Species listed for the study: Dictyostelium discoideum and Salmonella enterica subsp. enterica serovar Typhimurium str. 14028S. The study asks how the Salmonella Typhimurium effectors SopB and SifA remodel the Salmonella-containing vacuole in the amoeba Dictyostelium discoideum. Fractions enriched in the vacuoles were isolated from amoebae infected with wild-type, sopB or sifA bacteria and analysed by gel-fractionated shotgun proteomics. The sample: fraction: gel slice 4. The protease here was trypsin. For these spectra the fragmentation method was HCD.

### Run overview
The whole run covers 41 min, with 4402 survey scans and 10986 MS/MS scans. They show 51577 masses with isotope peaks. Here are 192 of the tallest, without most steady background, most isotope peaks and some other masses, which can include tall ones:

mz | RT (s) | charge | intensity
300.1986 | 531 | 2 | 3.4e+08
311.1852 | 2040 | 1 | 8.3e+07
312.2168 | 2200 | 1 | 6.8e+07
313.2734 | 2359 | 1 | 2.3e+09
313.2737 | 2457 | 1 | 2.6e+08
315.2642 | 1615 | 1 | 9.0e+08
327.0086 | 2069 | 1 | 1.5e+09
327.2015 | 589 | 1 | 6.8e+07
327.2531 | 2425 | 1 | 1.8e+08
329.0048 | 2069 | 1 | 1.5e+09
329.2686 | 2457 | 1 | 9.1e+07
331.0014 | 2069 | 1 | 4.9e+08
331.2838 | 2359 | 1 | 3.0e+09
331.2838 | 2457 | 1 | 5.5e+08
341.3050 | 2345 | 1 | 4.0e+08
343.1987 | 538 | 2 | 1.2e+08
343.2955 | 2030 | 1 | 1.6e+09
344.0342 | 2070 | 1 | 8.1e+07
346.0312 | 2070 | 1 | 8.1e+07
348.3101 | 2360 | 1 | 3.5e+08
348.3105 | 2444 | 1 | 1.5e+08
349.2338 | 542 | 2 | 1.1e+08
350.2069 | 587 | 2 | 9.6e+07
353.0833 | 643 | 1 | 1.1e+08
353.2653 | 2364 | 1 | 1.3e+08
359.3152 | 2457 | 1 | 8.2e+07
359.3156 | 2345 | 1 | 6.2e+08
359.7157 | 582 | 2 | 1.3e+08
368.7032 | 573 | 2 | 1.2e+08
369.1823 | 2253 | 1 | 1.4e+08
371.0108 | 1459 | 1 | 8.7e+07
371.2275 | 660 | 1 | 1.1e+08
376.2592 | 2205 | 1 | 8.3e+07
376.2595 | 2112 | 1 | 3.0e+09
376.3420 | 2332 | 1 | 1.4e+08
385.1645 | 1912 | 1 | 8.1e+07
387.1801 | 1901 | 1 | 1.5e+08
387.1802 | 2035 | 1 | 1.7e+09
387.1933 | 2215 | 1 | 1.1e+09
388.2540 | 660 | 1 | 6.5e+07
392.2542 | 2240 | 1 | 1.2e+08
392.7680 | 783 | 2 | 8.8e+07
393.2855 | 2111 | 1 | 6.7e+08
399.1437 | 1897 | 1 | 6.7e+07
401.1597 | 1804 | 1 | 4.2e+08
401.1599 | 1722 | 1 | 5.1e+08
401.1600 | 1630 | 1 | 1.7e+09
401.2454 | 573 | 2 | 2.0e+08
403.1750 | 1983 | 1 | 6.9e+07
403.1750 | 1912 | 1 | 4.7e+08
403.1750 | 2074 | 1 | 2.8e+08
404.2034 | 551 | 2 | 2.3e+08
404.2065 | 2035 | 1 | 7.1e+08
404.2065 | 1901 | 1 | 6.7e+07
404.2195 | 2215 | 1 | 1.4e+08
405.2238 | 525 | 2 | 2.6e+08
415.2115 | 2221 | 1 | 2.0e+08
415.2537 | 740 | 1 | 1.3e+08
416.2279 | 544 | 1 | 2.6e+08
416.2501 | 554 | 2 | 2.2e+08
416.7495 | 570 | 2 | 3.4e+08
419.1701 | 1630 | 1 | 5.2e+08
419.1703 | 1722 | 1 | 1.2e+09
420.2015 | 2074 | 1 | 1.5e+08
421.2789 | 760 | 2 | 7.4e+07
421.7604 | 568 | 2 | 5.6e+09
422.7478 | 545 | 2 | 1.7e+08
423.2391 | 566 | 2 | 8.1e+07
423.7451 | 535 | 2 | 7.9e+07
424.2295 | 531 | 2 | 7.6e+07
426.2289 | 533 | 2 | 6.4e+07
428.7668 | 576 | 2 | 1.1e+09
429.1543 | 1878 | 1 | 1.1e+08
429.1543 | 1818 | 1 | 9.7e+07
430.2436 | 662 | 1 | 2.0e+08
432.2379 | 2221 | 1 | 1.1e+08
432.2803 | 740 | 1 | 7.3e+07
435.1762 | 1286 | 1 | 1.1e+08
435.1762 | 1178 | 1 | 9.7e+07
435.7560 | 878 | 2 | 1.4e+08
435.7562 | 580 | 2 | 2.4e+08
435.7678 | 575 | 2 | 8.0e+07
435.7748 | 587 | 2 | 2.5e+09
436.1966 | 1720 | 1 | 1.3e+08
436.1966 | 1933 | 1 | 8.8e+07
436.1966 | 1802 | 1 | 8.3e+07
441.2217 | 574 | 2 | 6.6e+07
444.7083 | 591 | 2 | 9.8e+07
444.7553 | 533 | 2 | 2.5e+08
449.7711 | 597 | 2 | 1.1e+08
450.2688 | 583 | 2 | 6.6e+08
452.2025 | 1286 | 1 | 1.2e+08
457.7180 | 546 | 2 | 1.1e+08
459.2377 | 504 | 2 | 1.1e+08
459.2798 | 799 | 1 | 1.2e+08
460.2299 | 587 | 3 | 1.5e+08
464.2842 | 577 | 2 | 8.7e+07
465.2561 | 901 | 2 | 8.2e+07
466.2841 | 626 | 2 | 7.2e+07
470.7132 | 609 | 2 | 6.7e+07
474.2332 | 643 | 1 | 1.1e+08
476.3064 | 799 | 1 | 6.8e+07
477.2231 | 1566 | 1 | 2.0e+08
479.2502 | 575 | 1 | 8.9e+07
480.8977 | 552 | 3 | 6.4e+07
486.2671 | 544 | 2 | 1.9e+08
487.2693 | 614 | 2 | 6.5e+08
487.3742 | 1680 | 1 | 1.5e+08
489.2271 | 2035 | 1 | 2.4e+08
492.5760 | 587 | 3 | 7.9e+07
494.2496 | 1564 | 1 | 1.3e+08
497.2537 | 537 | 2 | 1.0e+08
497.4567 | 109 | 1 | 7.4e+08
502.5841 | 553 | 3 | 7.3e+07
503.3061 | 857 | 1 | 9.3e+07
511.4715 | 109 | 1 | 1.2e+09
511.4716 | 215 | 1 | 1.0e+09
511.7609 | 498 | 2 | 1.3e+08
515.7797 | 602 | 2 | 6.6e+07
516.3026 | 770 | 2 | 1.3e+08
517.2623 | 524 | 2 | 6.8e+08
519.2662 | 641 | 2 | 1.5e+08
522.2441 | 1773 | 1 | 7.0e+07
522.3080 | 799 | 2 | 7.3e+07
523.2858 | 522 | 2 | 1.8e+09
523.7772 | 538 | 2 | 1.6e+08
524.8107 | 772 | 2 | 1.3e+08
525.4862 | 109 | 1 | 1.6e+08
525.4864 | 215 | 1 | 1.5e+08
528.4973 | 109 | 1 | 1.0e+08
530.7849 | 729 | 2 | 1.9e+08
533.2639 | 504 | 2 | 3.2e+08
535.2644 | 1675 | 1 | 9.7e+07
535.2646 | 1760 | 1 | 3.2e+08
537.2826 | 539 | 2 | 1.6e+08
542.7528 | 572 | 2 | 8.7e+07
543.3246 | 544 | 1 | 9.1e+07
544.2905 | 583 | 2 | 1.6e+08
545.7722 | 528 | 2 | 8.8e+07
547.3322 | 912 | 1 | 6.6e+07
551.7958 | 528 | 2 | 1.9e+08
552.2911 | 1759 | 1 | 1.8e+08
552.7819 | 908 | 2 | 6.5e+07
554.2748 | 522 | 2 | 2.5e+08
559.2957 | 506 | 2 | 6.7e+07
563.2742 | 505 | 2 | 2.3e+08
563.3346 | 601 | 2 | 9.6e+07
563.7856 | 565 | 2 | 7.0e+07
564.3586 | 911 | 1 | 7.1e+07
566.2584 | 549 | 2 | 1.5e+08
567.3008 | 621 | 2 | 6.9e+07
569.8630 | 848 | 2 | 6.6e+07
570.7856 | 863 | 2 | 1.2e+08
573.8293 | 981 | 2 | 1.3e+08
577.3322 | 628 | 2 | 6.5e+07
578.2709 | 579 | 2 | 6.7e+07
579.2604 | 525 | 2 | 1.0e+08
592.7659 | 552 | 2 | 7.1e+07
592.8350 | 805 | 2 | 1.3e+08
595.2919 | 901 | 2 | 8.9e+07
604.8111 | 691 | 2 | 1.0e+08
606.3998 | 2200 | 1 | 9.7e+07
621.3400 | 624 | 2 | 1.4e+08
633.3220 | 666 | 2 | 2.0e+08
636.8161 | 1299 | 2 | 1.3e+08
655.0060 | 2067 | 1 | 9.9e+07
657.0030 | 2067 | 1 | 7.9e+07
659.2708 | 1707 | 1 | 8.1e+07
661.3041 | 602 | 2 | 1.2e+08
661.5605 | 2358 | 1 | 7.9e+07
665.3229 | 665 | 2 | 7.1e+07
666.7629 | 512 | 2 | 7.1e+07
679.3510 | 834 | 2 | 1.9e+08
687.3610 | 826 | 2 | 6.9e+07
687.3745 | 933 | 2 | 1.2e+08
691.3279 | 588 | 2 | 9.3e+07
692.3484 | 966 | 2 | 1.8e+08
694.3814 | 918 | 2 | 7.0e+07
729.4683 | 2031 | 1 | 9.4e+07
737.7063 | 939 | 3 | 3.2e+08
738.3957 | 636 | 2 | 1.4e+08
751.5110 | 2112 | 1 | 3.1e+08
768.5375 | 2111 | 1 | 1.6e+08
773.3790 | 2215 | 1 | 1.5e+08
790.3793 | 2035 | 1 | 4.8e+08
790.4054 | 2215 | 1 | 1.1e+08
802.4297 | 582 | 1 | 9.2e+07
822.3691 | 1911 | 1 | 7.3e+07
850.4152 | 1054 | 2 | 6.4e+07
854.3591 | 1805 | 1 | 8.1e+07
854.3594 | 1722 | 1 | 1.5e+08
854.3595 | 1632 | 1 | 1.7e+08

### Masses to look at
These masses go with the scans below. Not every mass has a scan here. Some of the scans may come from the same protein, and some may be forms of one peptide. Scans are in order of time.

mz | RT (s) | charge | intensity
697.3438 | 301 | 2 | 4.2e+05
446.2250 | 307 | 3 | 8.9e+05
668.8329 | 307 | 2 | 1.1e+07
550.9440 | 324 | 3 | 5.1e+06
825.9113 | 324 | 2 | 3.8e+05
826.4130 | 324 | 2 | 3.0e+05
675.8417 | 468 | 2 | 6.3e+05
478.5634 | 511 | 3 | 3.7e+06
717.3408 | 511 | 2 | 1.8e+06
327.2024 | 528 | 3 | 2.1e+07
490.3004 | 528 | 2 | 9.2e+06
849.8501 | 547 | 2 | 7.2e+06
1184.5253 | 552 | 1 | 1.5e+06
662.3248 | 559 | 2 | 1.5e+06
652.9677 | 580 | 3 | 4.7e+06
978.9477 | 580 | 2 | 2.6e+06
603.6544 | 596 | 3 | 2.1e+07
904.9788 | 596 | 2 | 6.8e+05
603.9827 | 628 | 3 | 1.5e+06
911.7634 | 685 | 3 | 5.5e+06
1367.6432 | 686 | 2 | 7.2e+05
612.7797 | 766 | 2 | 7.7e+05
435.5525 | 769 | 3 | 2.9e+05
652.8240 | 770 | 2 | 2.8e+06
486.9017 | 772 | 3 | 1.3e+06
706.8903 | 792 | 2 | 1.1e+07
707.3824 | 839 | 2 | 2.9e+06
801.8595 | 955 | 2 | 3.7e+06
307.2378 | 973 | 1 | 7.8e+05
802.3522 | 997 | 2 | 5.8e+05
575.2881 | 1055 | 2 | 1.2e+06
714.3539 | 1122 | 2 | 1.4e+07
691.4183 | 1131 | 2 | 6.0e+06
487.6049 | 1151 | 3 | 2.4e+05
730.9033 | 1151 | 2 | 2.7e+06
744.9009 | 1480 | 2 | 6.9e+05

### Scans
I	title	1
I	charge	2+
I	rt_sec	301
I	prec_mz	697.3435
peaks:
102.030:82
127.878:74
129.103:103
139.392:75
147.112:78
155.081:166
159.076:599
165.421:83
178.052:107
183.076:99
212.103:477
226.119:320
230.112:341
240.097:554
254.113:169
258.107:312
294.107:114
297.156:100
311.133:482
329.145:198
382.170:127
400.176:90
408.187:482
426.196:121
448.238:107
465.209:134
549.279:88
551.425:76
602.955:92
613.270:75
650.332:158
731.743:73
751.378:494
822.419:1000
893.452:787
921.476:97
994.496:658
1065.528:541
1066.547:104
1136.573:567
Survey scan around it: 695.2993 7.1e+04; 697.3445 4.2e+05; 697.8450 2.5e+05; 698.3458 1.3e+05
What each peak is: 147.112 y1 | 448.238 y4 | 549.279 y5 | 650.332 y6 | 751.378 y7 | 822.419 y8 | 893.452 y9 | 994.496 y10 | 1065.528 y11 | 1136.573 y12 | 258.107 b2 | 329.145 b3 | 400.176 b4 | 129.103 y1-H2O | 240.097 b2-H2O | 311.133 b3-H2O | 382.170 b4-H2O | 159.076 a1 | 230.112 a2
Best match: E(+57.02)AAATAATTTTAEK (confidence 65%)
Source protein: Uncharacterized protein (DDB_G0268236, Q55F70), if the peptide is right

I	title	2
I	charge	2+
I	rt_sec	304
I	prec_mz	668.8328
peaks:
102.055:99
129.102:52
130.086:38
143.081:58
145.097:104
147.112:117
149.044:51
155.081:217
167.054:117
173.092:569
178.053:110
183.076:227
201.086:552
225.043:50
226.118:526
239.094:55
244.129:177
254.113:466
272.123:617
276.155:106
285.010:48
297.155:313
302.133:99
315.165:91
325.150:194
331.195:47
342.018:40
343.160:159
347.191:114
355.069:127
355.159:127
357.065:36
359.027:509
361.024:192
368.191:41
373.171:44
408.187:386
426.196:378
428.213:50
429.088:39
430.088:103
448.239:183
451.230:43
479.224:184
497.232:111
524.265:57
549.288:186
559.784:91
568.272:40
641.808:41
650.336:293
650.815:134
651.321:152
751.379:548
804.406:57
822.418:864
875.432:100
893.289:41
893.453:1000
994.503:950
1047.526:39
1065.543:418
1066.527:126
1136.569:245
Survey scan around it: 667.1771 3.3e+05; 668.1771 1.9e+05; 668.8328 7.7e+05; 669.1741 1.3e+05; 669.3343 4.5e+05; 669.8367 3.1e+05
What each peak is: 147.112 y1 | 276.155 y2 | 347.191 y3 | 448.239 y4 | 549.288 y5 | 650.336 y6 | 751.379 y7 | 822.418 y8 | 893.453 y9 | 994.503 y10 | 1065.543 y11 | 1136.569 y12 | 201.086 b2 | 272.123 b3 | 343.160 b4 | 129.102 y1-H2O | 130.086 y1-NH3 | 804.406 y8-H2O | 1047.526 y11-H2O | 524.265 y11-H2O²⁺ | 559.784 y12-H2O²⁺ | 183.076 b2-H2O | 254.113 b3-H2O | 325.150 b4-H2O | 426.196 b5-H2O | 497.232 b6-H2O | 568.272 b7-H2O | 102.055 a1 | 173.092 a2 | 244.129 a3 | 315.165 a4 | 143.081 internal AA | 302.133 internal TAE
Best match: EAAATAATTTTAEK (confidence 99%)
Source protein: Uncharacterized protein (DDB_G0268236, Q55F70)

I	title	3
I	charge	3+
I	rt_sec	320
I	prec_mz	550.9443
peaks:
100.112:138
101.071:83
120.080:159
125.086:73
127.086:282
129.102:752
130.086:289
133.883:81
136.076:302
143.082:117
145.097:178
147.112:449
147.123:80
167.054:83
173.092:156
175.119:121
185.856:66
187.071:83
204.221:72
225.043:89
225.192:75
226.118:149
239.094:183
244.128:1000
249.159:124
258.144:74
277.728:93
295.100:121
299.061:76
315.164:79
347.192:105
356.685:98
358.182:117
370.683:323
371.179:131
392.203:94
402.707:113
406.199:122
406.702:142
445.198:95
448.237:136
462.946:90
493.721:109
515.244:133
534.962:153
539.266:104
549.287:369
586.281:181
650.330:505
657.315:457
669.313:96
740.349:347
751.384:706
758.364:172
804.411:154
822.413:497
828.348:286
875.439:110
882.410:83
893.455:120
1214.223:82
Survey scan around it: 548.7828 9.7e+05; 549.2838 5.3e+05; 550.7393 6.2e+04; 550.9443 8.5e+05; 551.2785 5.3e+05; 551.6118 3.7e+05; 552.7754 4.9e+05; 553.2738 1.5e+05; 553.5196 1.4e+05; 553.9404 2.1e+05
Relative to scan 2, this peptide measures about 314.16 Da heavier. The peaks in common include that scan's y1, y3, y4, y5, y6, y7, y8 and y9. Moved by the same mass: that scan's b2 to 515.244 (b5 here), b3 to 586.281 (b6 here), b4 to 657.315 (b7 here).
What each peak is: 147.112 y1 | 347.192 y3 | 448.237 y4 | 549.287 y5 | 650.330 y6 | 751.384 y7 | 822.413 y8 | 893.455 y9 | 187.071 b2 | 315.164 b3 | 515.244 b5 | 586.281 b6 | 657.315 b7 | 758.364 b8 | 129.102 y1-H2O | 130.086 y1-NH3 | 258.144 y2-H2O | 804.411 y8-H2O | 402.707 y8-H2O²⁺ | 875.439 y9-H2O | 740.349 b8-H2O | 370.683 b8-H2O²⁺ | 371.179 b8-NH3²⁺ | 406.199 b9-H2O²⁺ | 143.082 internal AA | 145.097 internal AT-CO | 173.092 internal AT | 244.128 internal DK
Best match: ADKEAAATAATTTTAEK (confidence 99%)
Source protein: Uncharacterized protein (DDB_G0268236, Q55F70)

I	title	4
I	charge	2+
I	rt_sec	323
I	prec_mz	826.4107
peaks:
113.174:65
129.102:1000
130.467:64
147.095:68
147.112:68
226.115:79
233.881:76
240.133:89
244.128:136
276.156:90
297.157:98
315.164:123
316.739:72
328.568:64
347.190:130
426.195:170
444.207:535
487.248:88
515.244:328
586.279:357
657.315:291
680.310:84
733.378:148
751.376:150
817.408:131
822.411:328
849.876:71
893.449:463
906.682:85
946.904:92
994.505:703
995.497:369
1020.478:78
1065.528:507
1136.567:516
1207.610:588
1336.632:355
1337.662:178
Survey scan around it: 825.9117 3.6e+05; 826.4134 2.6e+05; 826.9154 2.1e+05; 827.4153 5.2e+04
What each peak is: 147.112 y1 | 276.156 y2 | 347.190 y3 | 751.376 y7 | 822.411 y8 | 893.449 y9 | 994.505 y10 | 1065.528 y11 | 1136.567 y12 | 1207.610 y13 | 1336.632 y14 | 315.164 b3 | 444.207 b4 | 515.244 b5 | 586.279 b6 | 657.315 b7 | 129.102 y1-H2O | 733.378 y7-H2O | 297.157 b3-H2O | 426.195 b4-H2O | 487.248 a5 | 244.128 internal DK
Best match: ADKEAAATAATTTTAEK selected as M+1 (confidence 99%)
Source protein: Uncharacterized protein (DDB_G0268236, Q55F70)

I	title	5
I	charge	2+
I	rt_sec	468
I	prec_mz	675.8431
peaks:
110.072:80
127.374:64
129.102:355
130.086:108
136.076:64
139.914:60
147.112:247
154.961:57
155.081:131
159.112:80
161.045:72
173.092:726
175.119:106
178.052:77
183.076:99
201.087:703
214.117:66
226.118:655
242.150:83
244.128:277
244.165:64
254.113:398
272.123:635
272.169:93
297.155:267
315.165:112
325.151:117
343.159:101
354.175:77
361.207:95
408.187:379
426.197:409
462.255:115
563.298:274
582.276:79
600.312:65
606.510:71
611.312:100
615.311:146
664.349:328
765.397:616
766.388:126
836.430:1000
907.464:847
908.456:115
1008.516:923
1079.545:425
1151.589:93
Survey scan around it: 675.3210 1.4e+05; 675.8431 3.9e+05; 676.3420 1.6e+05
Against scan 2, the neutral mass is about 14.02 Da heavier. Shared peaks include scan 2's b2, b3, b4 and y1. Moved by the same mass: scan 2's y3 to 361.207, y4 to 462.255, y5 to 563.298, y6 to 664.349, y7 to 765.397.
What each peak is: 147.112 y1 | 361.207 y3 | 462.255 y4 | 563.298 y5 | 664.349 y6 | 765.397 y7 | 836.430 y8 | 907.464 y9 | 1008.516 y10 | 1079.545 y11 | 611.312 y13²⁺ | 201.087 b2 | 272.123 b3 | 343.159 b4 | 129.102 y1-H2O | 130.086 y1-NH3 | 183.076 b2-H2O | 254.113 b3-H2O | 325.151 b4-H2O | 426.197 b5-H2O | 173.092 a2 | 244.128 a3 | 315.165 a4 | 214.117 internal AAA
Best match: EAAATAATTTTAE(+14.02)K (confidence 85%)
Source protein: Uncharacterized protein (DDB_G0268236, Q55F70)

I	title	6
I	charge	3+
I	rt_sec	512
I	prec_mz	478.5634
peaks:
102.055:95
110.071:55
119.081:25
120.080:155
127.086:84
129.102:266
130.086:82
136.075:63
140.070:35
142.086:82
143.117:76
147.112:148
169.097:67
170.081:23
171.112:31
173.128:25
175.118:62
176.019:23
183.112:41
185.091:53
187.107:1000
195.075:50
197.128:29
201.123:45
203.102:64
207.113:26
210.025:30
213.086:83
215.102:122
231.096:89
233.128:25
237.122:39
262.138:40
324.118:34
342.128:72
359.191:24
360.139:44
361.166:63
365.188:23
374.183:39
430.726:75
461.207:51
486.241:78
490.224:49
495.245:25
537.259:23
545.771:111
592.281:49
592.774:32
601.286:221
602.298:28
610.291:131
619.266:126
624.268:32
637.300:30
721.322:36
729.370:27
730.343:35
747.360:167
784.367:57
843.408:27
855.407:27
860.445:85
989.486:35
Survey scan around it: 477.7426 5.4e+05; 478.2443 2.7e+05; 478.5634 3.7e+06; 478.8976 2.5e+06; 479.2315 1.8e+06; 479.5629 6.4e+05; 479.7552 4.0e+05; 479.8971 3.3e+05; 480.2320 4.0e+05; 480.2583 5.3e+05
What each peak is: 147.112 y1 | 262.138 y2 | 490.224 y4 | 619.266 y5 | 747.360 y6 | 374.183 y6²⁺ | 860.445 y7 | 430.726 y7²⁺ | 989.486 y8 | 495.245 y8²⁺ | 545.771 y9²⁺ | 610.291 y10²⁺ | 215.102 b2 | 129.102 y1-H2O | 130.086 y1-NH3 | 486.241 y8-H2O²⁺ | 537.259 y9-NH3²⁺ | 601.286 y10-H2O²⁺ | 187.107 a2 | 203.102 internal ET-CO | 213.086 internal ET-H2O | 231.096 internal ET | 342.128 internal ETE-H2O | 360.139 internal ETE | 102.055 immonium E
Best match: DVETEIKENNDK (confidence 99%)
Source protein: Uncharacterized protein (DDB_G0268236, Q55F70)

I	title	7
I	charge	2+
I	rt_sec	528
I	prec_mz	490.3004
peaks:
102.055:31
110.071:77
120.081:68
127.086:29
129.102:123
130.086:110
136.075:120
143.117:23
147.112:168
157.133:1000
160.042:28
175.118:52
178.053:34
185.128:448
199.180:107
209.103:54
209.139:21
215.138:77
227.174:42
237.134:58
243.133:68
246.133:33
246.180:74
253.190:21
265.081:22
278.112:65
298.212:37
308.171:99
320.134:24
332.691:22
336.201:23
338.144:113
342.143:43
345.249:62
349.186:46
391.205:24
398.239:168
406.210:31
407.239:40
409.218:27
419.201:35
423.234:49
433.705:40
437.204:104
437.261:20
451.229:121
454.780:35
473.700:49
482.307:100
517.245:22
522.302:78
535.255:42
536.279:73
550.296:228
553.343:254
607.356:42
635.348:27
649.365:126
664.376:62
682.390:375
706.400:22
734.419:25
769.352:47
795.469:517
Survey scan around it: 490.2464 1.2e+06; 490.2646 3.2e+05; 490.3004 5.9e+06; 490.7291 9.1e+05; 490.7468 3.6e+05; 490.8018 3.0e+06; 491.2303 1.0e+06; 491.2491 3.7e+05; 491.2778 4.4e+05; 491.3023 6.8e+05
What each peak is: 147.112 y1 | 246.180 y2 | 345.249 y3 | 482.307 y4 | 553.343 y5 | 682.390 y6 | 795.469 y7 | 398.239 y7²⁺ | 454.780 y8²⁺ | 185.128 b2 | 298.212 b3 | 635.348 b6 | 734.419 b7 | 129.102 y1-H2O | 130.086 y1-NH3 | 664.376 y6-H2O | 332.691 y6-H2O²⁺ | 157.133 a2 | 607.356 a6 | 199.180 internal LL-CO | 209.103 internal AH | 209.139 internal HV-CO | 215.138 internal LE-CO | 227.174 internal LL | 237.134 internal HV | 243.133 internal LE | 308.171 internal AHV | 320.134 internal EAH-H2O | 336.201 internal HVV | 338.144 internal EAH | 407.239 internal AHVV | 451.229 internal LEAH | 102.055 immonium E | 110.071 immonium H
Best match: ALLEAHVVK (confidence 99%)
Source protein: Uncharacterized protein (DDB_G0268236, Q55F70)

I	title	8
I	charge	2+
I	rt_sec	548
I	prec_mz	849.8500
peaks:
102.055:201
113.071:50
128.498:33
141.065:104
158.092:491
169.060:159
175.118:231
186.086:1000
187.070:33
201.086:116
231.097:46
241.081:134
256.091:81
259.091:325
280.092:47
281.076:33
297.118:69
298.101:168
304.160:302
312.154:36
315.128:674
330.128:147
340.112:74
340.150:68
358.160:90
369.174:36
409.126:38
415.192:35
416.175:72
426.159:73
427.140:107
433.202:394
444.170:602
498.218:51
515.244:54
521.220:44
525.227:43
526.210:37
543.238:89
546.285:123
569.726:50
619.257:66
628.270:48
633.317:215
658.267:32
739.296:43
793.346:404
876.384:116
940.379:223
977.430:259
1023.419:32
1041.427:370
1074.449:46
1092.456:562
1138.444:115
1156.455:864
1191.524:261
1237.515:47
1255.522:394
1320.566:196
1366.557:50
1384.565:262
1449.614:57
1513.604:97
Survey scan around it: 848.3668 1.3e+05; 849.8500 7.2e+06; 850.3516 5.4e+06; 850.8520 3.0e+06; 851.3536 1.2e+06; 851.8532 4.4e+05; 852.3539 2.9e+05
What each peak is: 175.118 y1 | 304.160 y2 | 433.202 y3 | 546.285 y4 | 633.317 y5 | 793.346 y6 | 940.379 y7 | 1041.427 y8 | 521.220 y8²⁺ | 1156.455 y9 | 1255.522 y10 | 628.270 y10²⁺ | 1384.565 y11 | 1513.604 y12 | 186.086 b2 | 315.128 b3 | 444.170 b4 | 543.238 b5 | 658.267 b6 | 415.192 y3-H2O | 416.175 y3-NH3 | 876.384 y7-CH4SO | 977.430 y8-CH4SO | 1023.419 y8-H2O | 1092.456 y9-CH4SO | 1138.444 y9-H2O | 569.726 y9-H2O²⁺ | 1191.524 y10-CH4SO | 1237.515 y10-H2O | 619.257 y10-H2O²⁺ | 1320.566 y11-CH4SO | 1366.557 y11-H2O | 1449.614 y12-CH4SO | 169.060 b2-NH3 | 297.118 b3-H2O | 298.101 b3-NH3 | 426.159 b4-H2O | 427.140 b4-NH3 | 525.227 b5-H2O | 526.210 b5-NH3 | 158.092 a2 | 515.244 a5 | 201.086 internal AE | 231.097 internal EE-CO | 241.081 internal EE-H2O | 259.091 internal EE | 330.128 internal AEE | 340.150 internal EEV-H2O | 358.160 internal EEV | 102.055 immonium E
Best match: NAEEVDTM(+15.99)C(+57.02)SIEER (confidence 99%)
Source protein: Uncharacterized protein (DDB_G0268236, Q55F70)

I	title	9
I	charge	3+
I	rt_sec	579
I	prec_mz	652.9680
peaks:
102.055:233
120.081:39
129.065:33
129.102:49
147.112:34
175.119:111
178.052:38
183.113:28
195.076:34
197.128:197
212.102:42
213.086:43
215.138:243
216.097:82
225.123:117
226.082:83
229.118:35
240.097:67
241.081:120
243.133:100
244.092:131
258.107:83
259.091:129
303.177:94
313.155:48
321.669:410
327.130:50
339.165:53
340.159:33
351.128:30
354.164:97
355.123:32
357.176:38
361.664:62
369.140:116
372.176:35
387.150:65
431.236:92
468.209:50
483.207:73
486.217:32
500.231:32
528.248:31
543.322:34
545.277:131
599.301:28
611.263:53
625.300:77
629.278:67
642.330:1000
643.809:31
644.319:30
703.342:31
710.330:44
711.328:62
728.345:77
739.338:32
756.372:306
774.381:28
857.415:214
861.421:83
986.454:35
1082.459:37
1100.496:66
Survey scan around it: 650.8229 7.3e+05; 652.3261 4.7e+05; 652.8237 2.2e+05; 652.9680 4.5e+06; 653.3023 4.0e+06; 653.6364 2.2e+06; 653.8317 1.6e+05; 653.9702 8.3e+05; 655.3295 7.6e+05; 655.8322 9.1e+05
What each peak is: 175.119 y1 | 303.177 y2 | 431.236 y3 | 545.277 y4 | 642.330 y5 | 321.669 y5²⁺ | 756.372 y6 | 857.415 y7 | 986.454 y8 | 1100.496 y9 | 243.133 b2 | 372.176 b3 | 629.278 b5 | 728.345 b6 | 528.248 y4-NH3 | 625.300 y5-NH3 | 313.155 y5-NH3²⁺ | 225.123 b2-H2O | 354.164 b3-H2O | 483.207 b4-H2O | 611.263 b5-H2O | 710.330 b6-H2O | 1082.459 b9-H2O | 102.055 a1 | 215.138 a2 | 212.102 internal NP | 216.097 internal TN | 226.082 internal EN-H2O | 229.118 internal VE | 240.097 internal EQ-H2O | 241.081 internal EE-H2O | 244.092 internal EN | 258.107 internal EQ | 259.091 internal EE | 339.165 internal EQV-H2O | 340.159 internal PNQ | 357.176 internal EQV | 369.140 internal EEQ-H2O | 387.150 internal EEQ | 486.217 internal EEQV | 500.231 internal LEEQ
Best match: ELEEQVENETNPNQQR (confidence 99%)
Source protein: Uncharacterized protein (DDB_G0268236, Q55F70)

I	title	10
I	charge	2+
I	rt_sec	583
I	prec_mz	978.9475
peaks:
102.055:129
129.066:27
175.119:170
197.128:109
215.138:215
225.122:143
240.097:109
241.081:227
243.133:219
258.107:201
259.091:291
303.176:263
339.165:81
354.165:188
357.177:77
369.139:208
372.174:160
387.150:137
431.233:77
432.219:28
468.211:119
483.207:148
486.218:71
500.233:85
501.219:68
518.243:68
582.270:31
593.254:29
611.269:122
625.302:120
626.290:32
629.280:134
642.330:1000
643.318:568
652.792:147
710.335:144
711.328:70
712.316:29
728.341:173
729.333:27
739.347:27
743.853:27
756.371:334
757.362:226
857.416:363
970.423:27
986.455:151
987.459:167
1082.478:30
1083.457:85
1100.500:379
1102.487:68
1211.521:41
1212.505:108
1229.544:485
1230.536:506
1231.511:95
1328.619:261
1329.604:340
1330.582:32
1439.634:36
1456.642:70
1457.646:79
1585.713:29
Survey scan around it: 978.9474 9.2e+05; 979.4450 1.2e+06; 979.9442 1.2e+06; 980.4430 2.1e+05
Same neutral mass as scan 9, in a different charge state and at about the same time. The peaks in common include scan 9's y1, y2, y3, y5, y6, y7, y8 and y9.
What each peak is: 175.119 y1 | 303.176 y2 | 431.233 y3 | 642.330 y5 | 756.371 y6 | 857.416 y7 | 986.455 y8 | 1100.500 y9 | 1229.544 y10 | 1328.619 y11 | 1585.713 y13 | 243.133 b2 | 372.174 b3 | 501.219 b4 | 629.280 b5 | 728.341 b6 | 625.302 y5-NH3 | 739.347 y6-NH3 | 1211.521 y10-H2O | 1212.505 y10-NH3 | 1439.634 y12-NH3 | 225.122 b2-H2O | 354.165 b3-H2O | 483.207 b4-H2O | 611.269 b5-H2O | 710.335 b6-H2O | 102.055 a1 | 215.138 a2 | 970.423 precursor-NH3²⁺ | 240.097 internal EQ-H2O | 241.081 internal EE-H2O | 258.107 internal EQ | 259.091 internal EE | 339.165 internal EQV-H2O | 357.177 internal EQV | 369.139 internal EEQ-H2O | 387.150 internal EEQ | 486.218 internal EEQV | 500.233 internal LEEQ | 987.459 y8 isotope | 1230.536 y10 isotope
Best match: ELEEQVENETNPNQQR (confidence 99%)
Source protein: Uncharacterized protein (DDB_G0268236, Q55F70)

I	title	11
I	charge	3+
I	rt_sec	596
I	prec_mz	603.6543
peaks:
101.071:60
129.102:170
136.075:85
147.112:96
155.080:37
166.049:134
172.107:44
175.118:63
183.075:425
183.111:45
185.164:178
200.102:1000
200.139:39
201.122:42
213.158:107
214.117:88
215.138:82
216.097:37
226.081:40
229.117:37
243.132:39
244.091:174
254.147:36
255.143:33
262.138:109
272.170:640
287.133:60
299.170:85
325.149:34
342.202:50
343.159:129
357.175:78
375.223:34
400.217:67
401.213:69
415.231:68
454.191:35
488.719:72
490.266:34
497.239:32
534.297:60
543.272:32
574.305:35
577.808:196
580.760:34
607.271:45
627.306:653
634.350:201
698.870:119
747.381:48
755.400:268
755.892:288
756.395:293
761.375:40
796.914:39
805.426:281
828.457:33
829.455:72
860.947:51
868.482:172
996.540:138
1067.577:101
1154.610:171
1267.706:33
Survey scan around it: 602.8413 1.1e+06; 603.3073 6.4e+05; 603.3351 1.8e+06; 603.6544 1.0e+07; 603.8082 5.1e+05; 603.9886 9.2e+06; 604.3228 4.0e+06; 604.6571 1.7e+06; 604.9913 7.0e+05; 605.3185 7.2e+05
What each peak is: 175.118 y1 | 272.170 y2 | 401.213 y3 | 627.306 y5 | 755.400 y6 | 868.482 y7 | 996.540 y8 | 1067.577 y9 | 534.297 y9²⁺ | 1154.610 y10 | 577.808 y10²⁺ | 634.350 y11²⁺ | 698.870 y12²⁺ | 755.892 y13²⁺ | 805.426 y14²⁺ | 200.102 b2 | 299.170 b3 | 255.143 y2-NH3 | 490.266 y8-NH3²⁺ | 747.381 y13-NH3²⁺ | 796.914 y14-NH3²⁺ | 860.947 y15-NH3²⁺ | 183.075 b2-NH3 | 172.107 a2 | 183.111 internal LS-H2O | 201.122 internal LS | 214.117 internal VN | 215.138 internal EL-CO | 216.097 internal NE-CO | 226.081 internal NE-H2O | 243.132 internal EL | 244.091 internal NE | 287.133 internal SAQ | 325.149 internal VNE-H2O | 343.159 internal VNE | 357.175 internal NEL | 400.217 internal LSAQ | 101.071 immonium Q | 756.395 y13²⁺ isotope
Best match: AQVNELSAQIKPEEPR (confidence 99%)
Source protein: Uncharacterized protein (DDB_G0268236, Q55F70)

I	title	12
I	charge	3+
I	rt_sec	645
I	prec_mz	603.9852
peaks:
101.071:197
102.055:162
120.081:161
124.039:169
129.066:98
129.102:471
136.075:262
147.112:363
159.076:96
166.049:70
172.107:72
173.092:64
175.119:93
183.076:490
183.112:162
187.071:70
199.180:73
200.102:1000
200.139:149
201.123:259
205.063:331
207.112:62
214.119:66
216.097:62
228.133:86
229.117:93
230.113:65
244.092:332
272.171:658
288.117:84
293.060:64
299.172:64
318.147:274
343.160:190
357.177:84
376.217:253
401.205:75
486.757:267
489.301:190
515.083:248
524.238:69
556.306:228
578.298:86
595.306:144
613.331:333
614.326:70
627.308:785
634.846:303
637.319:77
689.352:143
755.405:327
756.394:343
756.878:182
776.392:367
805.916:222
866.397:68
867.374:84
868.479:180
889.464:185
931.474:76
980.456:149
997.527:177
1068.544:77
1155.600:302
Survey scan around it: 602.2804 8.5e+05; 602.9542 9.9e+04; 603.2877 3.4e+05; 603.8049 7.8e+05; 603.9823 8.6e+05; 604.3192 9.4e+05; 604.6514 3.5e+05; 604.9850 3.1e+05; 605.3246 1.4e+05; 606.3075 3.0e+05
Compared with scan 11, the neutral mass is about 0.99 Da heavier. The peaks in common include scan 11's b2, b3, y1, y2, y5, y6 and y7. Moved by the same mass, divided by the ion's charge: scan 11's y8 to 997.527, y10 to 1155.600, y10²⁺ to 578.298, y11²⁺ to 634.846, y13²⁺ to 756.394.
What each peak is: 175.119 y1 | 272.171 y2 | 627.308 y5 | 755.405 y6 | 868.479 y7 | 997.527 y8 | 1155.600 y10 | 578.298 y10²⁺ | 634.846 y11²⁺ | 756.394 y13²⁺ | 805.916 y14²⁺ | 200.102 b2 | 299.172 b3 | 183.076 b2-NH3 | 524.238 b5-H2O | 637.319 b6-H2O | 172.107 a2 | 159.076 internal SA | 183.112 internal LS-H2O | 200.139 internal QV-CO | 201.123 internal LS | 214.119 internal VN | 216.097 internal NE-CO | 228.133 internal QV | 244.092 internal NE | 288.117 internal SAQ(+0.98) | 343.160 internal VNE | 357.177 internal NEL | 401.205 internal ELSA | 101.071 immonium Q | 102.055 immonium E
Best match: AQVNELSAQ(+0.98)IKPEEPR (confidence 99%)
Source protein: Uncharacterized protein (DDB_G0268236, Q55F70)

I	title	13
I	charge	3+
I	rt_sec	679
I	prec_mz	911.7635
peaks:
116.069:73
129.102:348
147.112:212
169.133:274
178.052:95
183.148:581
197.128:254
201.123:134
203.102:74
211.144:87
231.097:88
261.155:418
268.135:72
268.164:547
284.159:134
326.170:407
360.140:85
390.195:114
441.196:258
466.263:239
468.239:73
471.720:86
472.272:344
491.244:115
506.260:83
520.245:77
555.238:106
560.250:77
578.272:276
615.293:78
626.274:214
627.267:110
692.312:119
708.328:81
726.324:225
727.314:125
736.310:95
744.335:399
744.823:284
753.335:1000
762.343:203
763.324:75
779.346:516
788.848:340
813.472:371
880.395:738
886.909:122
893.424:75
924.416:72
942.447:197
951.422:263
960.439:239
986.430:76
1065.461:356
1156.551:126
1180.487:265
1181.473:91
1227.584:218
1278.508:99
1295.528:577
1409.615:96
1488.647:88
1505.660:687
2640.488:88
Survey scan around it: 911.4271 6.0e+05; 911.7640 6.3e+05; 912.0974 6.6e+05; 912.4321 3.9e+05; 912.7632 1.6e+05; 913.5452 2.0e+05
What each peak is: 147.112 y1 | 261.155 y2 | 390.195 y3 | 491.244 y4 | 578.272 y5 | 692.312 y6 | 779.346 y7 | 880.395 y8 | 951.422 y9 | 1065.461 y10 | 1180.487 y11 | 1295.528 y12 | 1505.660 y14 | 753.335 y14²⁺ | 788.848 y15²⁺ | 886.909 y17²⁺ | 201.123 b2 | 762.343 b7 | 960.439 b9 | 1156.551 b11 | 1227.584 b12 | 129.102 y1-H2O | 1278.508 y12-NH3 | 1488.647 y14-NH3 | 744.823 y14-NH3²⁺ | 284.159 b3-H2O | 615.293 b6-H2O | 744.335 b7-H2O | 942.447 b9-H2O | 169.133 internal PV-CO | 183.148 internal PI-CO | 197.128 internal PV | 203.102 internal TT | 211.144 internal PI | 231.097 internal TE | 268.164 internal PVA | 326.170 internal PID | 441.196 internal PIDD | 466.263 internal PTPVA | 555.238 internal PIDDN | 626.274 internal PIDDNA
Best match: VTTTTEEPTPVAPIDDNATSNSTENK selected as M+1 (confidence 99%)
Source protein: Uncharacterized protein (DDB_G0268236, Q55F70)

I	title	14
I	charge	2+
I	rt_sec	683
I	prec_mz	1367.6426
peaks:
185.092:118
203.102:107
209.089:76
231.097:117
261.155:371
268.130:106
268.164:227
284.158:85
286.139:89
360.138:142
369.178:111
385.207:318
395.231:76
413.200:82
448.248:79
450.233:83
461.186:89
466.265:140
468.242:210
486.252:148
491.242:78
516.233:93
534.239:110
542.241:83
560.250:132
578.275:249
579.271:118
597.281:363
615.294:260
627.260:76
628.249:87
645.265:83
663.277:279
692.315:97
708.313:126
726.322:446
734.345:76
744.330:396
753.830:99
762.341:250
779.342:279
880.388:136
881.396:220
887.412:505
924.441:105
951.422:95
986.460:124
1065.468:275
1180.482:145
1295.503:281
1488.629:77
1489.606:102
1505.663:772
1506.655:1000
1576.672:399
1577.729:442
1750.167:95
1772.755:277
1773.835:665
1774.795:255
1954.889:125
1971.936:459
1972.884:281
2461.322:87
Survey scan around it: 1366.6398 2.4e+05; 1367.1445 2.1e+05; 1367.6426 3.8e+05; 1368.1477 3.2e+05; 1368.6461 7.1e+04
What each peak is: 261.155 y2 | 491.242 y4 | 578.275 y5 | 692.315 y6 | 779.342 y7 | 880.388 y8 | 951.422 y9 | 1065.468 y10 | 1180.482 y11 | 1295.503 y12 | 1505.663 y14 | 1576.672 y15 | 762.341 b7 | 1488.629 y14-NH3 | 284.158 b3-H2O | 385.207 b4-H2O | 486.252 b5-H2O | 615.294 b6-H2O | 744.330 b7-H2O | 734.345 a7 | 268.164 internal PVA | 360.138 internal TEE | 461.186 internal TTEE | 466.265 internal PTPVA | 881.396 y8 isotope | 1506.655 y14 isotope
Best match: VTTTTEEPTPVAPIDDNATSNSTENK selected as M+2 (confidence 90%)
Source protein: Uncharacterized protein (DDB_G0268236, Q55F70)

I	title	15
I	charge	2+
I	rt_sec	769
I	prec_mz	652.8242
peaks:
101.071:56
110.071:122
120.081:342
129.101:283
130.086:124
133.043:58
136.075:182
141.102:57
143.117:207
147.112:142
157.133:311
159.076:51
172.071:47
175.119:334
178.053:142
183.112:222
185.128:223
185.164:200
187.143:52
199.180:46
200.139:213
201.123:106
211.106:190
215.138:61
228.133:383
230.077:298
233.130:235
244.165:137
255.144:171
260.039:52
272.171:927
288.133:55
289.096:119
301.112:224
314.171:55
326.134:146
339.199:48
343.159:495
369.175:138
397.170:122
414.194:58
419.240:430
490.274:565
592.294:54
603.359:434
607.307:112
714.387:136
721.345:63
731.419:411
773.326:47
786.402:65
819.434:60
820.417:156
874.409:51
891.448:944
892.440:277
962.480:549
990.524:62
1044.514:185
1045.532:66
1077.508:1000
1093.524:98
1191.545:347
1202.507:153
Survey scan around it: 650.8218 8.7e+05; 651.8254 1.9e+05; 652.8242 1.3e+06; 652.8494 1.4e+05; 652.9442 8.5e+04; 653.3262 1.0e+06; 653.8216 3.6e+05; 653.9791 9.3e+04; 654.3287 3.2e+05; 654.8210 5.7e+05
What each peak is: 175.119 y1 | 272.171 y2 | 419.240 y3 | 490.274 y4 | 603.359 y5 | 731.419 y6 | 891.448 y7 | 962.480 y8 | 1077.508 y9 | 1191.545 y10 | 228.133 b2 | 343.159 b3 | 414.194 b4 | 255.144 y2-NH3 | 714.387 y6-NH3 | 874.409 y7-NH3 | 211.106 b2-NH3 | 326.134 b3-NH3 | 397.170 b4-NH3 | 200.139 a2 | 157.133 internal LA-CO | 185.128 internal LA | 230.077 internal ND | 289.096 internal C(+57.02)Q | 301.112 internal NDA | 101.071 immonium Q | 120.081 immonium F | 133.043 immonium C(cam)
Best match: INDAC(+57.02)QLAFPR (confidence 99%)
Source protein: Transmembrane protein DDB_G0292058 (DDB_G0292058, Q54DS3)

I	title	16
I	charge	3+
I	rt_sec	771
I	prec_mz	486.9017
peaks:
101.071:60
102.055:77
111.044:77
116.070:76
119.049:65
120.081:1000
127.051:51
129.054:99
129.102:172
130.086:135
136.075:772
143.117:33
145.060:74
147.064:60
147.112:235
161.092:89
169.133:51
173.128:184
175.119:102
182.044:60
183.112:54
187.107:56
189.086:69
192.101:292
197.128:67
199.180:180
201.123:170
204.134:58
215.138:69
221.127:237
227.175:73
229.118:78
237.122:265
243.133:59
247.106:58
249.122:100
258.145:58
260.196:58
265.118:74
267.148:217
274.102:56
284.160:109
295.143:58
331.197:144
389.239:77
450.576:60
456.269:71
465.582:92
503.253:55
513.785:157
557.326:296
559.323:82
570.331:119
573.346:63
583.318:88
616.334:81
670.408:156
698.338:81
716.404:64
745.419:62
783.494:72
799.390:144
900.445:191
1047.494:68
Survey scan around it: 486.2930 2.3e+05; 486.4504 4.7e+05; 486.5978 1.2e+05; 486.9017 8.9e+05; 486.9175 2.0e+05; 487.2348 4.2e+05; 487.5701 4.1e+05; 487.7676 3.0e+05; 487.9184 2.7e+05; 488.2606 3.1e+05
What each peak is: 147.112 y1 | 389.239 y3 | 583.318 y5 | 698.338 y6 | 799.390 y7 | 900.445 y8 | 1047.494 y9 | 265.118 b2 | 129.102 y1-H2O | 130.086 y1-NH3 | 258.145 y2-H2O | 247.106 b2-H2O | 237.122 a2 | 274.102 internal TDG | 102.055 immonium E | 120.081 immonium F | 136.075 immonium Y
Best match: YTFFTTDGHLEK (confidence 99%)
Source protein: Transmembrane protein DDB_G0292058 (DDB_G0292058, Q54DS3)

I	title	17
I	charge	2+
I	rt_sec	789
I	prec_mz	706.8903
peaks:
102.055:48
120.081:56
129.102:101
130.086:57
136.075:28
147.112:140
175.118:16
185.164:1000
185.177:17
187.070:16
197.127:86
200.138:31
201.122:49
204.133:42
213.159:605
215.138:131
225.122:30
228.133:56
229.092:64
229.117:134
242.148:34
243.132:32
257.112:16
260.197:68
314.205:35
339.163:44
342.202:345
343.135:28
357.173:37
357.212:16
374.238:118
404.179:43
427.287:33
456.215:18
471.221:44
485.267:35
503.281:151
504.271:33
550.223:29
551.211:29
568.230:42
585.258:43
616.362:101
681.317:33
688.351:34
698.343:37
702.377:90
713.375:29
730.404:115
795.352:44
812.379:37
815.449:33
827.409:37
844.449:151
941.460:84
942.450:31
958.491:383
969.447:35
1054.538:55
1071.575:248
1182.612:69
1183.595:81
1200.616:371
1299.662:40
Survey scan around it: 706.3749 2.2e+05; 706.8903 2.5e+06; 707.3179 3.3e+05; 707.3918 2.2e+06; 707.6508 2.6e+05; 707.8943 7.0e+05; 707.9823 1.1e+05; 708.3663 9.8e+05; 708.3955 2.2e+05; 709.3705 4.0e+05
What each peak is: 147.112 y1 | 260.197 y2 | 374.238 y3 | 503.281 y4 | 616.362 y5 | 730.404 y6 | 844.449 y7 | 958.491 y8 | 1071.575 y9 | 1200.616 y10 | 213.159 b2 | 342.202 b3 | 129.102 y1-H2O | 130.086 y1-NH3 | 357.212 y3-NH3 | 485.267 y4-H2O | 713.375 y6-NH3 | 941.460 y8-NH3 | 1054.538 y9-NH3 | 1182.612 y10-H2O | 1183.595 y10-NH3 | 185.164 a2 | 314.205 a3 | 200.138 internal IN-CO | 201.122 internal VE-CO | 215.138 internal EI-CO | 225.122 internal EI-H2O | 228.133 internal IN | 229.092 internal NN | 229.117 internal VE | 243.132 internal EI | 339.163 internal EIN-H2O | 343.135 internal NNN | 357.173 internal EIN | 456.215 internal INNN | 471.221 internal EINN | 102.055 immonium E
Best match: IVEINNNLENLK (confidence 99%)
Source protein: Uncharacterized protein (DDB_G0268236, Q55F70)

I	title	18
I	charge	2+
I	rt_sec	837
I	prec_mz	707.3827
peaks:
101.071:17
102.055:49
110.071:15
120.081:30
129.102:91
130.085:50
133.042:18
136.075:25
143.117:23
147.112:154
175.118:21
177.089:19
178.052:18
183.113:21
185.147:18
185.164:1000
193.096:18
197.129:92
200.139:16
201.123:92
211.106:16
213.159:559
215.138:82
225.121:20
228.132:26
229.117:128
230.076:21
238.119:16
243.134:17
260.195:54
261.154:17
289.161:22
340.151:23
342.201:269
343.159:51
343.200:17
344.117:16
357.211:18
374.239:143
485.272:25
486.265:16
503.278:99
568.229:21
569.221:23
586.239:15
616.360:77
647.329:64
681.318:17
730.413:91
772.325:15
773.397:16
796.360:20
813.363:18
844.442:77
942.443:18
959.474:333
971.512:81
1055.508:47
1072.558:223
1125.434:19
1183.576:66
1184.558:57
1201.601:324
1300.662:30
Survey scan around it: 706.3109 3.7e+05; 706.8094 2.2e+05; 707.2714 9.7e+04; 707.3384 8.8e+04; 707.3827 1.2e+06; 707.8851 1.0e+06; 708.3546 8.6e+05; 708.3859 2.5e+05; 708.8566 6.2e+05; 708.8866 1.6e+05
Against scan 17, the neutral mass is about 0.98 Da heavier. The peaks in common include that scan's b3, y1, y2, y3, y4, y5, y6 and y7. Shifted by that mass: that scan's y8 to 959.474, y9 to 1072.558, y10 to 1201.601.
What each peak is: 147.112 y1 | 260.195 y2 | 374.239 y3 | 503.278 y4 | 616.360 y5 | 730.413 y6 | 844.442 y7 | 959.474 y8 | 1072.558 y9 | 1201.601 y10 | 1300.662 y11 | 213.159 b2 | 342.201 b3 | 129.102 y1-H2O | 130.085 y1-NH3 | 357.211 y3-NH3 | 485.272 y4-H2O | 942.443 y8-NH3 | 1183.576 y10-H2O | 1184.558 y10-NH3 | 185.164 a2 | 200.139 internal NL-CO | 201.123 internal VE-CO | 211.106 internal VE-H2O | 215.138 internal EI-CO | 225.121 internal EI-H2O | 228.132 internal NL | 229.117 internal VE | 230.076 internal N(+0.98)N | 243.134 internal EI | 343.159 internal IN(+0.98)N | 344.117 internal N(+0.98)NN | 102.055 immonium E
Best match: IVEIN(+0.98)NNLENLK (confidence 90%); alternatively IVEINN(+0.98)NLENLK (confidence 5%)
The doubt is over which residue is modified.
Source protein: Uncharacterized protein (DDB_G0268236, Q55F70)

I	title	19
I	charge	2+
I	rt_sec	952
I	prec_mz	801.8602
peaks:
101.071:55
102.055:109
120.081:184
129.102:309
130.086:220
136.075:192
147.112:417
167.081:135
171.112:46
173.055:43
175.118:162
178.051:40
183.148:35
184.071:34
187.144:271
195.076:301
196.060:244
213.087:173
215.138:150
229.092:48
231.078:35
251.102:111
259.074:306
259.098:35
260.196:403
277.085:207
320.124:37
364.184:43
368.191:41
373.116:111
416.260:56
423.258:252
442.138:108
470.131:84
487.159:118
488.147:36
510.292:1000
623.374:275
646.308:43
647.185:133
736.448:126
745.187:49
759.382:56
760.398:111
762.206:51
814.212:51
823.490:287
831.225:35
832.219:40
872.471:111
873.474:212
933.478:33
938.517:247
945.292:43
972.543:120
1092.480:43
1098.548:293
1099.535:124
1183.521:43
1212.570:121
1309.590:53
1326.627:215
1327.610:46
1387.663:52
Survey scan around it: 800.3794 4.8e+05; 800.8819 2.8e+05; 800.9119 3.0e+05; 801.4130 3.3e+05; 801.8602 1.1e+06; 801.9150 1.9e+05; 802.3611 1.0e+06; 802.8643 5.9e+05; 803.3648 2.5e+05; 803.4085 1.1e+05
What each peak is: 147.112 y1 | 260.196 y2 | 423.258 y3 | 510.292 y4 | 623.374 y5 | 823.490 y7 | 938.517 y8 | 1098.548 y9 | 1326.627 y11 | 277.085 b2 | 129.102 y1-H2O | 130.086 y1-NH3 | 1309.590 y11-NH3 | 213.087 b2-CH4SO | 259.074 b2-H2O | 373.116 b3-H2O | 487.159 b4-H2O | 488.147 b4-NH3 | 647.185 b5-H2O | 762.206 b6-H2O | 102.055 a1 | 229.092 internal NN | 251.102 internal SY | 364.184 internal ISY | 136.075 immonium Y
Best match: EM(+15.99)NNC(+57.02)DSLISYLK (confidence 99%)
Source protein: Uncharacterized protein (DDB_G0268236, Q55F70)

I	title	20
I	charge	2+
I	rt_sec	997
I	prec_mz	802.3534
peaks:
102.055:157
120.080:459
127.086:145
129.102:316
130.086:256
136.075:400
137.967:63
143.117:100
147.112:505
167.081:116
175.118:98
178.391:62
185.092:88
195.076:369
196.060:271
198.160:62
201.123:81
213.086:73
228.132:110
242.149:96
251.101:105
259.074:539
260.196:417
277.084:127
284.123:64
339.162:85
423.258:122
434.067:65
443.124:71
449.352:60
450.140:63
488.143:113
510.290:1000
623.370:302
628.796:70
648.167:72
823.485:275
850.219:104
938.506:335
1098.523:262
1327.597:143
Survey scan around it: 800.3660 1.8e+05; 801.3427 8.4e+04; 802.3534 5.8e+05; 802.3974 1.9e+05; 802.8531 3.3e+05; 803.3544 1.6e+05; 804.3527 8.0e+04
Against scan 19, the neutral mass is about 0.99 Da heavier. Shared peaks include scan 19's b2, y1, y2, y3, y4, y5, y7 and y8.
What each peak is: 147.112 y1 | 260.196 y2 | 423.258 y3 | 510.290 y4 | 623.370 y5 | 823.485 y7 | 938.506 y8 | 277.084 b2 | 129.102 y1-H2O | 130.086 y1-NH3 | 213.086 b2-CH4SO | 259.074 b2-H2O | 488.143 b4-H2O | 648.167 b5-H2O | 102.055 a1 | 201.123 internal SL | 251.101 internal SY | 136.075 immonium Y
Best match: EM(+15.99)N(+0.98)NC(+57.02)DSLISYLK (confidence 55%); alternatively EM(+15.99)NN(+0.98)C(+57.02)DSLISYLK (confidence 35%)
Source protein: Uncharacterized protein (DDB_G0268236, Q55F70)

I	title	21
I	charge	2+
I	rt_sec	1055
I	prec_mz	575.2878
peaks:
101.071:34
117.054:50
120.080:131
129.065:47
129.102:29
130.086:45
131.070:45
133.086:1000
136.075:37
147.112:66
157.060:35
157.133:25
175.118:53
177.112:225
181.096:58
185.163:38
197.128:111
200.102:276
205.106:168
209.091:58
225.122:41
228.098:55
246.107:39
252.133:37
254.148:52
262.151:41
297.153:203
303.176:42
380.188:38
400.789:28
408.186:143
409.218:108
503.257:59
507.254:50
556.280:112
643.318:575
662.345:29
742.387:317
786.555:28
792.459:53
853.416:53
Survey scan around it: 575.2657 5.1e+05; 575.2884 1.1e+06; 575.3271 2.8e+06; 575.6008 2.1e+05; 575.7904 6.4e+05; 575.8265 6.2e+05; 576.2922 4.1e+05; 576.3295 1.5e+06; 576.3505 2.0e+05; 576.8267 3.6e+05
What each peak is: 175.118 y1 | 262.151 y2 | 409.218 y3 | 556.280 y4 | 643.318 y5 | 742.387 y6 | 209.091 b2 | 408.186 b4 | 507.254 b5 | 853.416 y7-NH3 | 181.096 a2 | 252.133 a3 | 380.188 a4 | 297.153 internal PAQ | 101.071 immonium Q | 120.080 immonium F
Best match: (-17.03)-QPAQVSFFSR (confidence 99%)
Source protein: TSET complex member tstF (tstF, Q54K14)

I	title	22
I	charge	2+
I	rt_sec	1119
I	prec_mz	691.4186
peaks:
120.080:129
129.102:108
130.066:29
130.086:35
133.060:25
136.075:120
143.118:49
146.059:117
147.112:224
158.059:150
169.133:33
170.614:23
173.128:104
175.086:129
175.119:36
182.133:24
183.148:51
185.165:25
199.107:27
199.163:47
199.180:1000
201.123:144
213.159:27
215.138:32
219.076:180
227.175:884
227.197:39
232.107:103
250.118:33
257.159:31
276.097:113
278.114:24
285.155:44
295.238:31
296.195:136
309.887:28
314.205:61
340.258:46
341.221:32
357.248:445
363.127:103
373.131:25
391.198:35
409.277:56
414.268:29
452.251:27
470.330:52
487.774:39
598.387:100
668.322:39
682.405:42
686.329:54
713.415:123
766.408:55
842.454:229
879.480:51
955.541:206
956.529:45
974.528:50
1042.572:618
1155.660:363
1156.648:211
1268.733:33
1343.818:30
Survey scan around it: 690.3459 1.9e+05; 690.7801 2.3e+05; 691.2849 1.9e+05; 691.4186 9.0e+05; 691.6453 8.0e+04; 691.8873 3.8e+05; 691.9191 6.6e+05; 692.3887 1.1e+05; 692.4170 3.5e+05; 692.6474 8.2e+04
What each peak is: 147.112 y1 | 357.248 y3 | 470.330 y4 | 598.387 y5 | 713.415 y6 | 842.454 y7 | 955.541 y8 | 1042.572 y9 | 1155.660 y10 | 1268.733 y11 | 227.175 b2 | 340.258 b3 | 129.102 y1-H2O | 130.086 y1-NH3 | 409.277 b4-H2O | 199.180 a2 | 682.405 precursor-H2O²⁺ | 173.128 internal IS-CO | 201.123 internal IS | 296.195 internal LIS-H2O | 314.205 internal LIS | 373.131 internal EDQ
Best match: ILISLEDQLPIK (confidence 99%)
Source protein: Uncharacterized protein (DDB_G0268236, Q55F70)

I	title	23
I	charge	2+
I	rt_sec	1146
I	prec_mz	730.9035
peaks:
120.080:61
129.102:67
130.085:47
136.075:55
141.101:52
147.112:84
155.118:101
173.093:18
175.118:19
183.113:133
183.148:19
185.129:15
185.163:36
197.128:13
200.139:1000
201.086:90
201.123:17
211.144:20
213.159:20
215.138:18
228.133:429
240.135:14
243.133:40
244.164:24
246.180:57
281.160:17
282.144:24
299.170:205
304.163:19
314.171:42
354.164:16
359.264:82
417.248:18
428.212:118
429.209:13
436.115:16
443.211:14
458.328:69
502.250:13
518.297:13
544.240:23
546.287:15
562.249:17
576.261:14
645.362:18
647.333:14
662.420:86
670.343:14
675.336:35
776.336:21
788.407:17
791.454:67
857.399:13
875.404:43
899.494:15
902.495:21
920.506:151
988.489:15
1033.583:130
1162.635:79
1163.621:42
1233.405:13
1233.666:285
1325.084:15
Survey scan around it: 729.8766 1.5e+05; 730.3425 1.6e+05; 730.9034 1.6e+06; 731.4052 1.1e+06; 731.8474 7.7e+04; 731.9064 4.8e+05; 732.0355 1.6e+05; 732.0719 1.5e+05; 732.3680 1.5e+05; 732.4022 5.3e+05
What each peak is: 147.112 y1 | 246.180 y2 | 359.264 y3 | 458.328 y4 | 662.420 y6 | 920.506 y8 | 1033.583 y9 | 1162.635 y10 | 1233.666 y11 | 228.133 b2 | 299.170 b3 | 428.212 b4 | 670.343 b6 | 129.102 y1-H2O | 130.085 y1-NH3 | 902.495 y8-H2O | 281.160 b3-H2O | 282.144 b3-NH3 | 200.139 a2 | 173.093 internal AE-CO | 185.129 internal IA | 185.163 internal VL-CO | 201.086 internal AE | 213.159 internal VL | 215.138 internal EI-CO | 243.133 internal EI | 304.163 internal GFV | 314.171 internal IAE | 417.248 internal GFVL | 443.211 internal AEIE | 120.080 immonium F
Best match: NIAEIEEGFVLVK (confidence 99%)
Source protein: Uncharacterized protein (DDB_G0268236, Q55F70)

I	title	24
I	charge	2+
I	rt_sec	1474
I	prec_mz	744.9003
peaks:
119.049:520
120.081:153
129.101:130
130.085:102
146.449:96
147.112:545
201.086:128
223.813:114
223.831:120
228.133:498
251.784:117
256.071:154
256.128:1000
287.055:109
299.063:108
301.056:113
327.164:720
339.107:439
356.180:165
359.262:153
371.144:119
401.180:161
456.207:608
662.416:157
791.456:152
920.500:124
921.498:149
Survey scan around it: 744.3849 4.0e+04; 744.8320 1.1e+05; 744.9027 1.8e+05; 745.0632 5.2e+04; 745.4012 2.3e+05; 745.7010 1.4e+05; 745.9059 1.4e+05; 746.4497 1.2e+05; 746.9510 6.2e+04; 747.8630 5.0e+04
Compared with scan 23, this peptide measures about 27.99 Da heavier. Shared peaks include that scan's y1, y3, y6 and y8. Shifted by that mass: scan 23's b2 to 256.128, b3 to 327.164, b4 to 456.207.
What each peak is: 147.112 y1 | 359.262 y3 | 662.416 y6 | 791.456 y7 | 920.500 y8 | 256.128 b2 | 327.164 b3 | 456.207 b4 | 129.101 y1-H2O | 130.085 y1-NH3 | 228.133 a2 | 201.086 internal AE | 120.081 immonium F
Best match: (+27.99)-NIAEIEEGFVLVK (confidence 90%)
Source protein: Uncharacterized protein (DDB_G0268236, Q55F70)

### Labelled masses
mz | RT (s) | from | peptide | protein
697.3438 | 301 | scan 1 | E(+57.02)AAATAATTTTAEK (uncertain) | Uncharacterized protein (Q55F70), if the peptide is right
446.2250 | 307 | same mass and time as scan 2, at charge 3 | EAAATAATTTTAEK | Uncharacterized protein (Q55F70)
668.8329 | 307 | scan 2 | EAAATAATTTTAEK | Uncharacterized protein (Q55F70)
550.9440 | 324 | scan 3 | ADKEAAATAATTTTAEK | Uncharacterized protein (Q55F70)
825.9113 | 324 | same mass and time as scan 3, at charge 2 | ADKEAAATAATTTTAEK | Uncharacterized protein (Q55F70)
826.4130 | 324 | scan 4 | ADKEAAATAATTTTAEK selected as M+1 | Uncharacterized protein (Q55F70)
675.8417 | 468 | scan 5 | EAAATAATTTTAE(+14.02)K | Uncharacterized protein (Q55F70)
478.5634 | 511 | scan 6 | DVETEIKENNDK | Uncharacterized protein (Q55F70)
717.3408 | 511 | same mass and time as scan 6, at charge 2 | DVETEIKENNDK | Uncharacterized protein (Q55F70)
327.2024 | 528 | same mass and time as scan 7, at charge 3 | ALLEAHVVK | Uncharacterized protein (Q55F70)
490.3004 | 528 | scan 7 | ALLEAHVVK | Uncharacterized protein (Q55F70)
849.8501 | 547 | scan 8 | NAEEVDTM(+15.99)C(+57.02)SIEER | Uncharacterized protein (Q55F70)
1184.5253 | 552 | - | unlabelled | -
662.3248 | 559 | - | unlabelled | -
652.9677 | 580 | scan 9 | ELEEQVENETNPNQQR | Uncharacterized protein (Q55F70)
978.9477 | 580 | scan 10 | ELEEQVENETNPNQQR | Uncharacterized protein (Q55F70)
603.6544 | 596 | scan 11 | AQVNELSAQIKPEEPR | Uncharacterized protein (Q55F70)
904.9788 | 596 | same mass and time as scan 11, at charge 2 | AQVNELSAQIKPEEPR | Uncharacterized protein (Q55F70)
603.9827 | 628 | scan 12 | AQVNELSAQ(+0.98)IKPEEPR | Uncharacterized protein (Q55F70)
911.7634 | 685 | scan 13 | VTTTTEEPTPVAPIDDNATSNSTENK selected as M+1 | Uncharacterized protein (Q55F70)
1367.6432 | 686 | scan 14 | VTTTTEEPTPVAPIDDNATSNSTENK selected as M+2 | Uncharacterized protein (Q55F70)
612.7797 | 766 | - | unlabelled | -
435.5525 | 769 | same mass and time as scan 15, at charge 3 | INDAC(+57.02)QLAFPR | DDB_G0292058
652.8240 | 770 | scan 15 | INDAC(+57.02)QLAFPR | DDB_G0292058
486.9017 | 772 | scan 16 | YTFFTTDGHLEK | DDB_G0292058
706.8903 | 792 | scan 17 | IVEINNNLENLK | Uncharacterized protein (Q55F70)
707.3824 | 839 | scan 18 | IVEIN(+0.98)NNLENLK (site uncertain) | Uncharacterized protein (Q55F70)
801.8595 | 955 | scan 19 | EM(+15.99)NNC(+57.02)DSLISYLK | Uncharacterized protein (Q55F70)
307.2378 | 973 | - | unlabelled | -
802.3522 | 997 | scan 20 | EM(+15.99)N(+0.98)NC(+57.02)DSLISYLK (uncertain) | Uncharacterized protein (Q55F70)
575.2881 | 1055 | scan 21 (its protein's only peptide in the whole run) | (-17.03)-QPAQVSFFSR | tstF (rests on one peptide)
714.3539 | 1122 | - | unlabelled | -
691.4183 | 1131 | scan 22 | ILISLEDQLPIK | Uncharacterized protein (Q55F70)
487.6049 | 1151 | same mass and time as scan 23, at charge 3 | NIAEIEEGFVLVK | Uncharacterized protein (Q55F70)
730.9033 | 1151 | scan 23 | NIAEIEEGFVLVK | Uncharacterized protein (Q55F70)
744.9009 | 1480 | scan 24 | (+27.99)-NIAEIEEGFVLVK | Uncharacterized protein (Q55F70)

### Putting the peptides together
- Scans 2, 3, 4, 5, 6, 7, 8, 9, 10, 11, 12, 13, 14, 17, 18, 19, 20, 22, 23 and 24: 12 peptides of Uncharacterized protein (DDB_G0268236, Q55F70). These scans cover residues 81-92, 148-159, 163-176, 179-194, 232-247, 263-274, 294-302, 349-361, 378-390, 473-489 and 497-522 of its 529 residues. Scan 1 may belong here too.
- Scans 15 and 16: 2 peptides of Transmembrane protein DDB_G0292058 (DDB_G0292058, Q54DS3). These scans cover residues 45-56 and 360-370 of its 553 residues.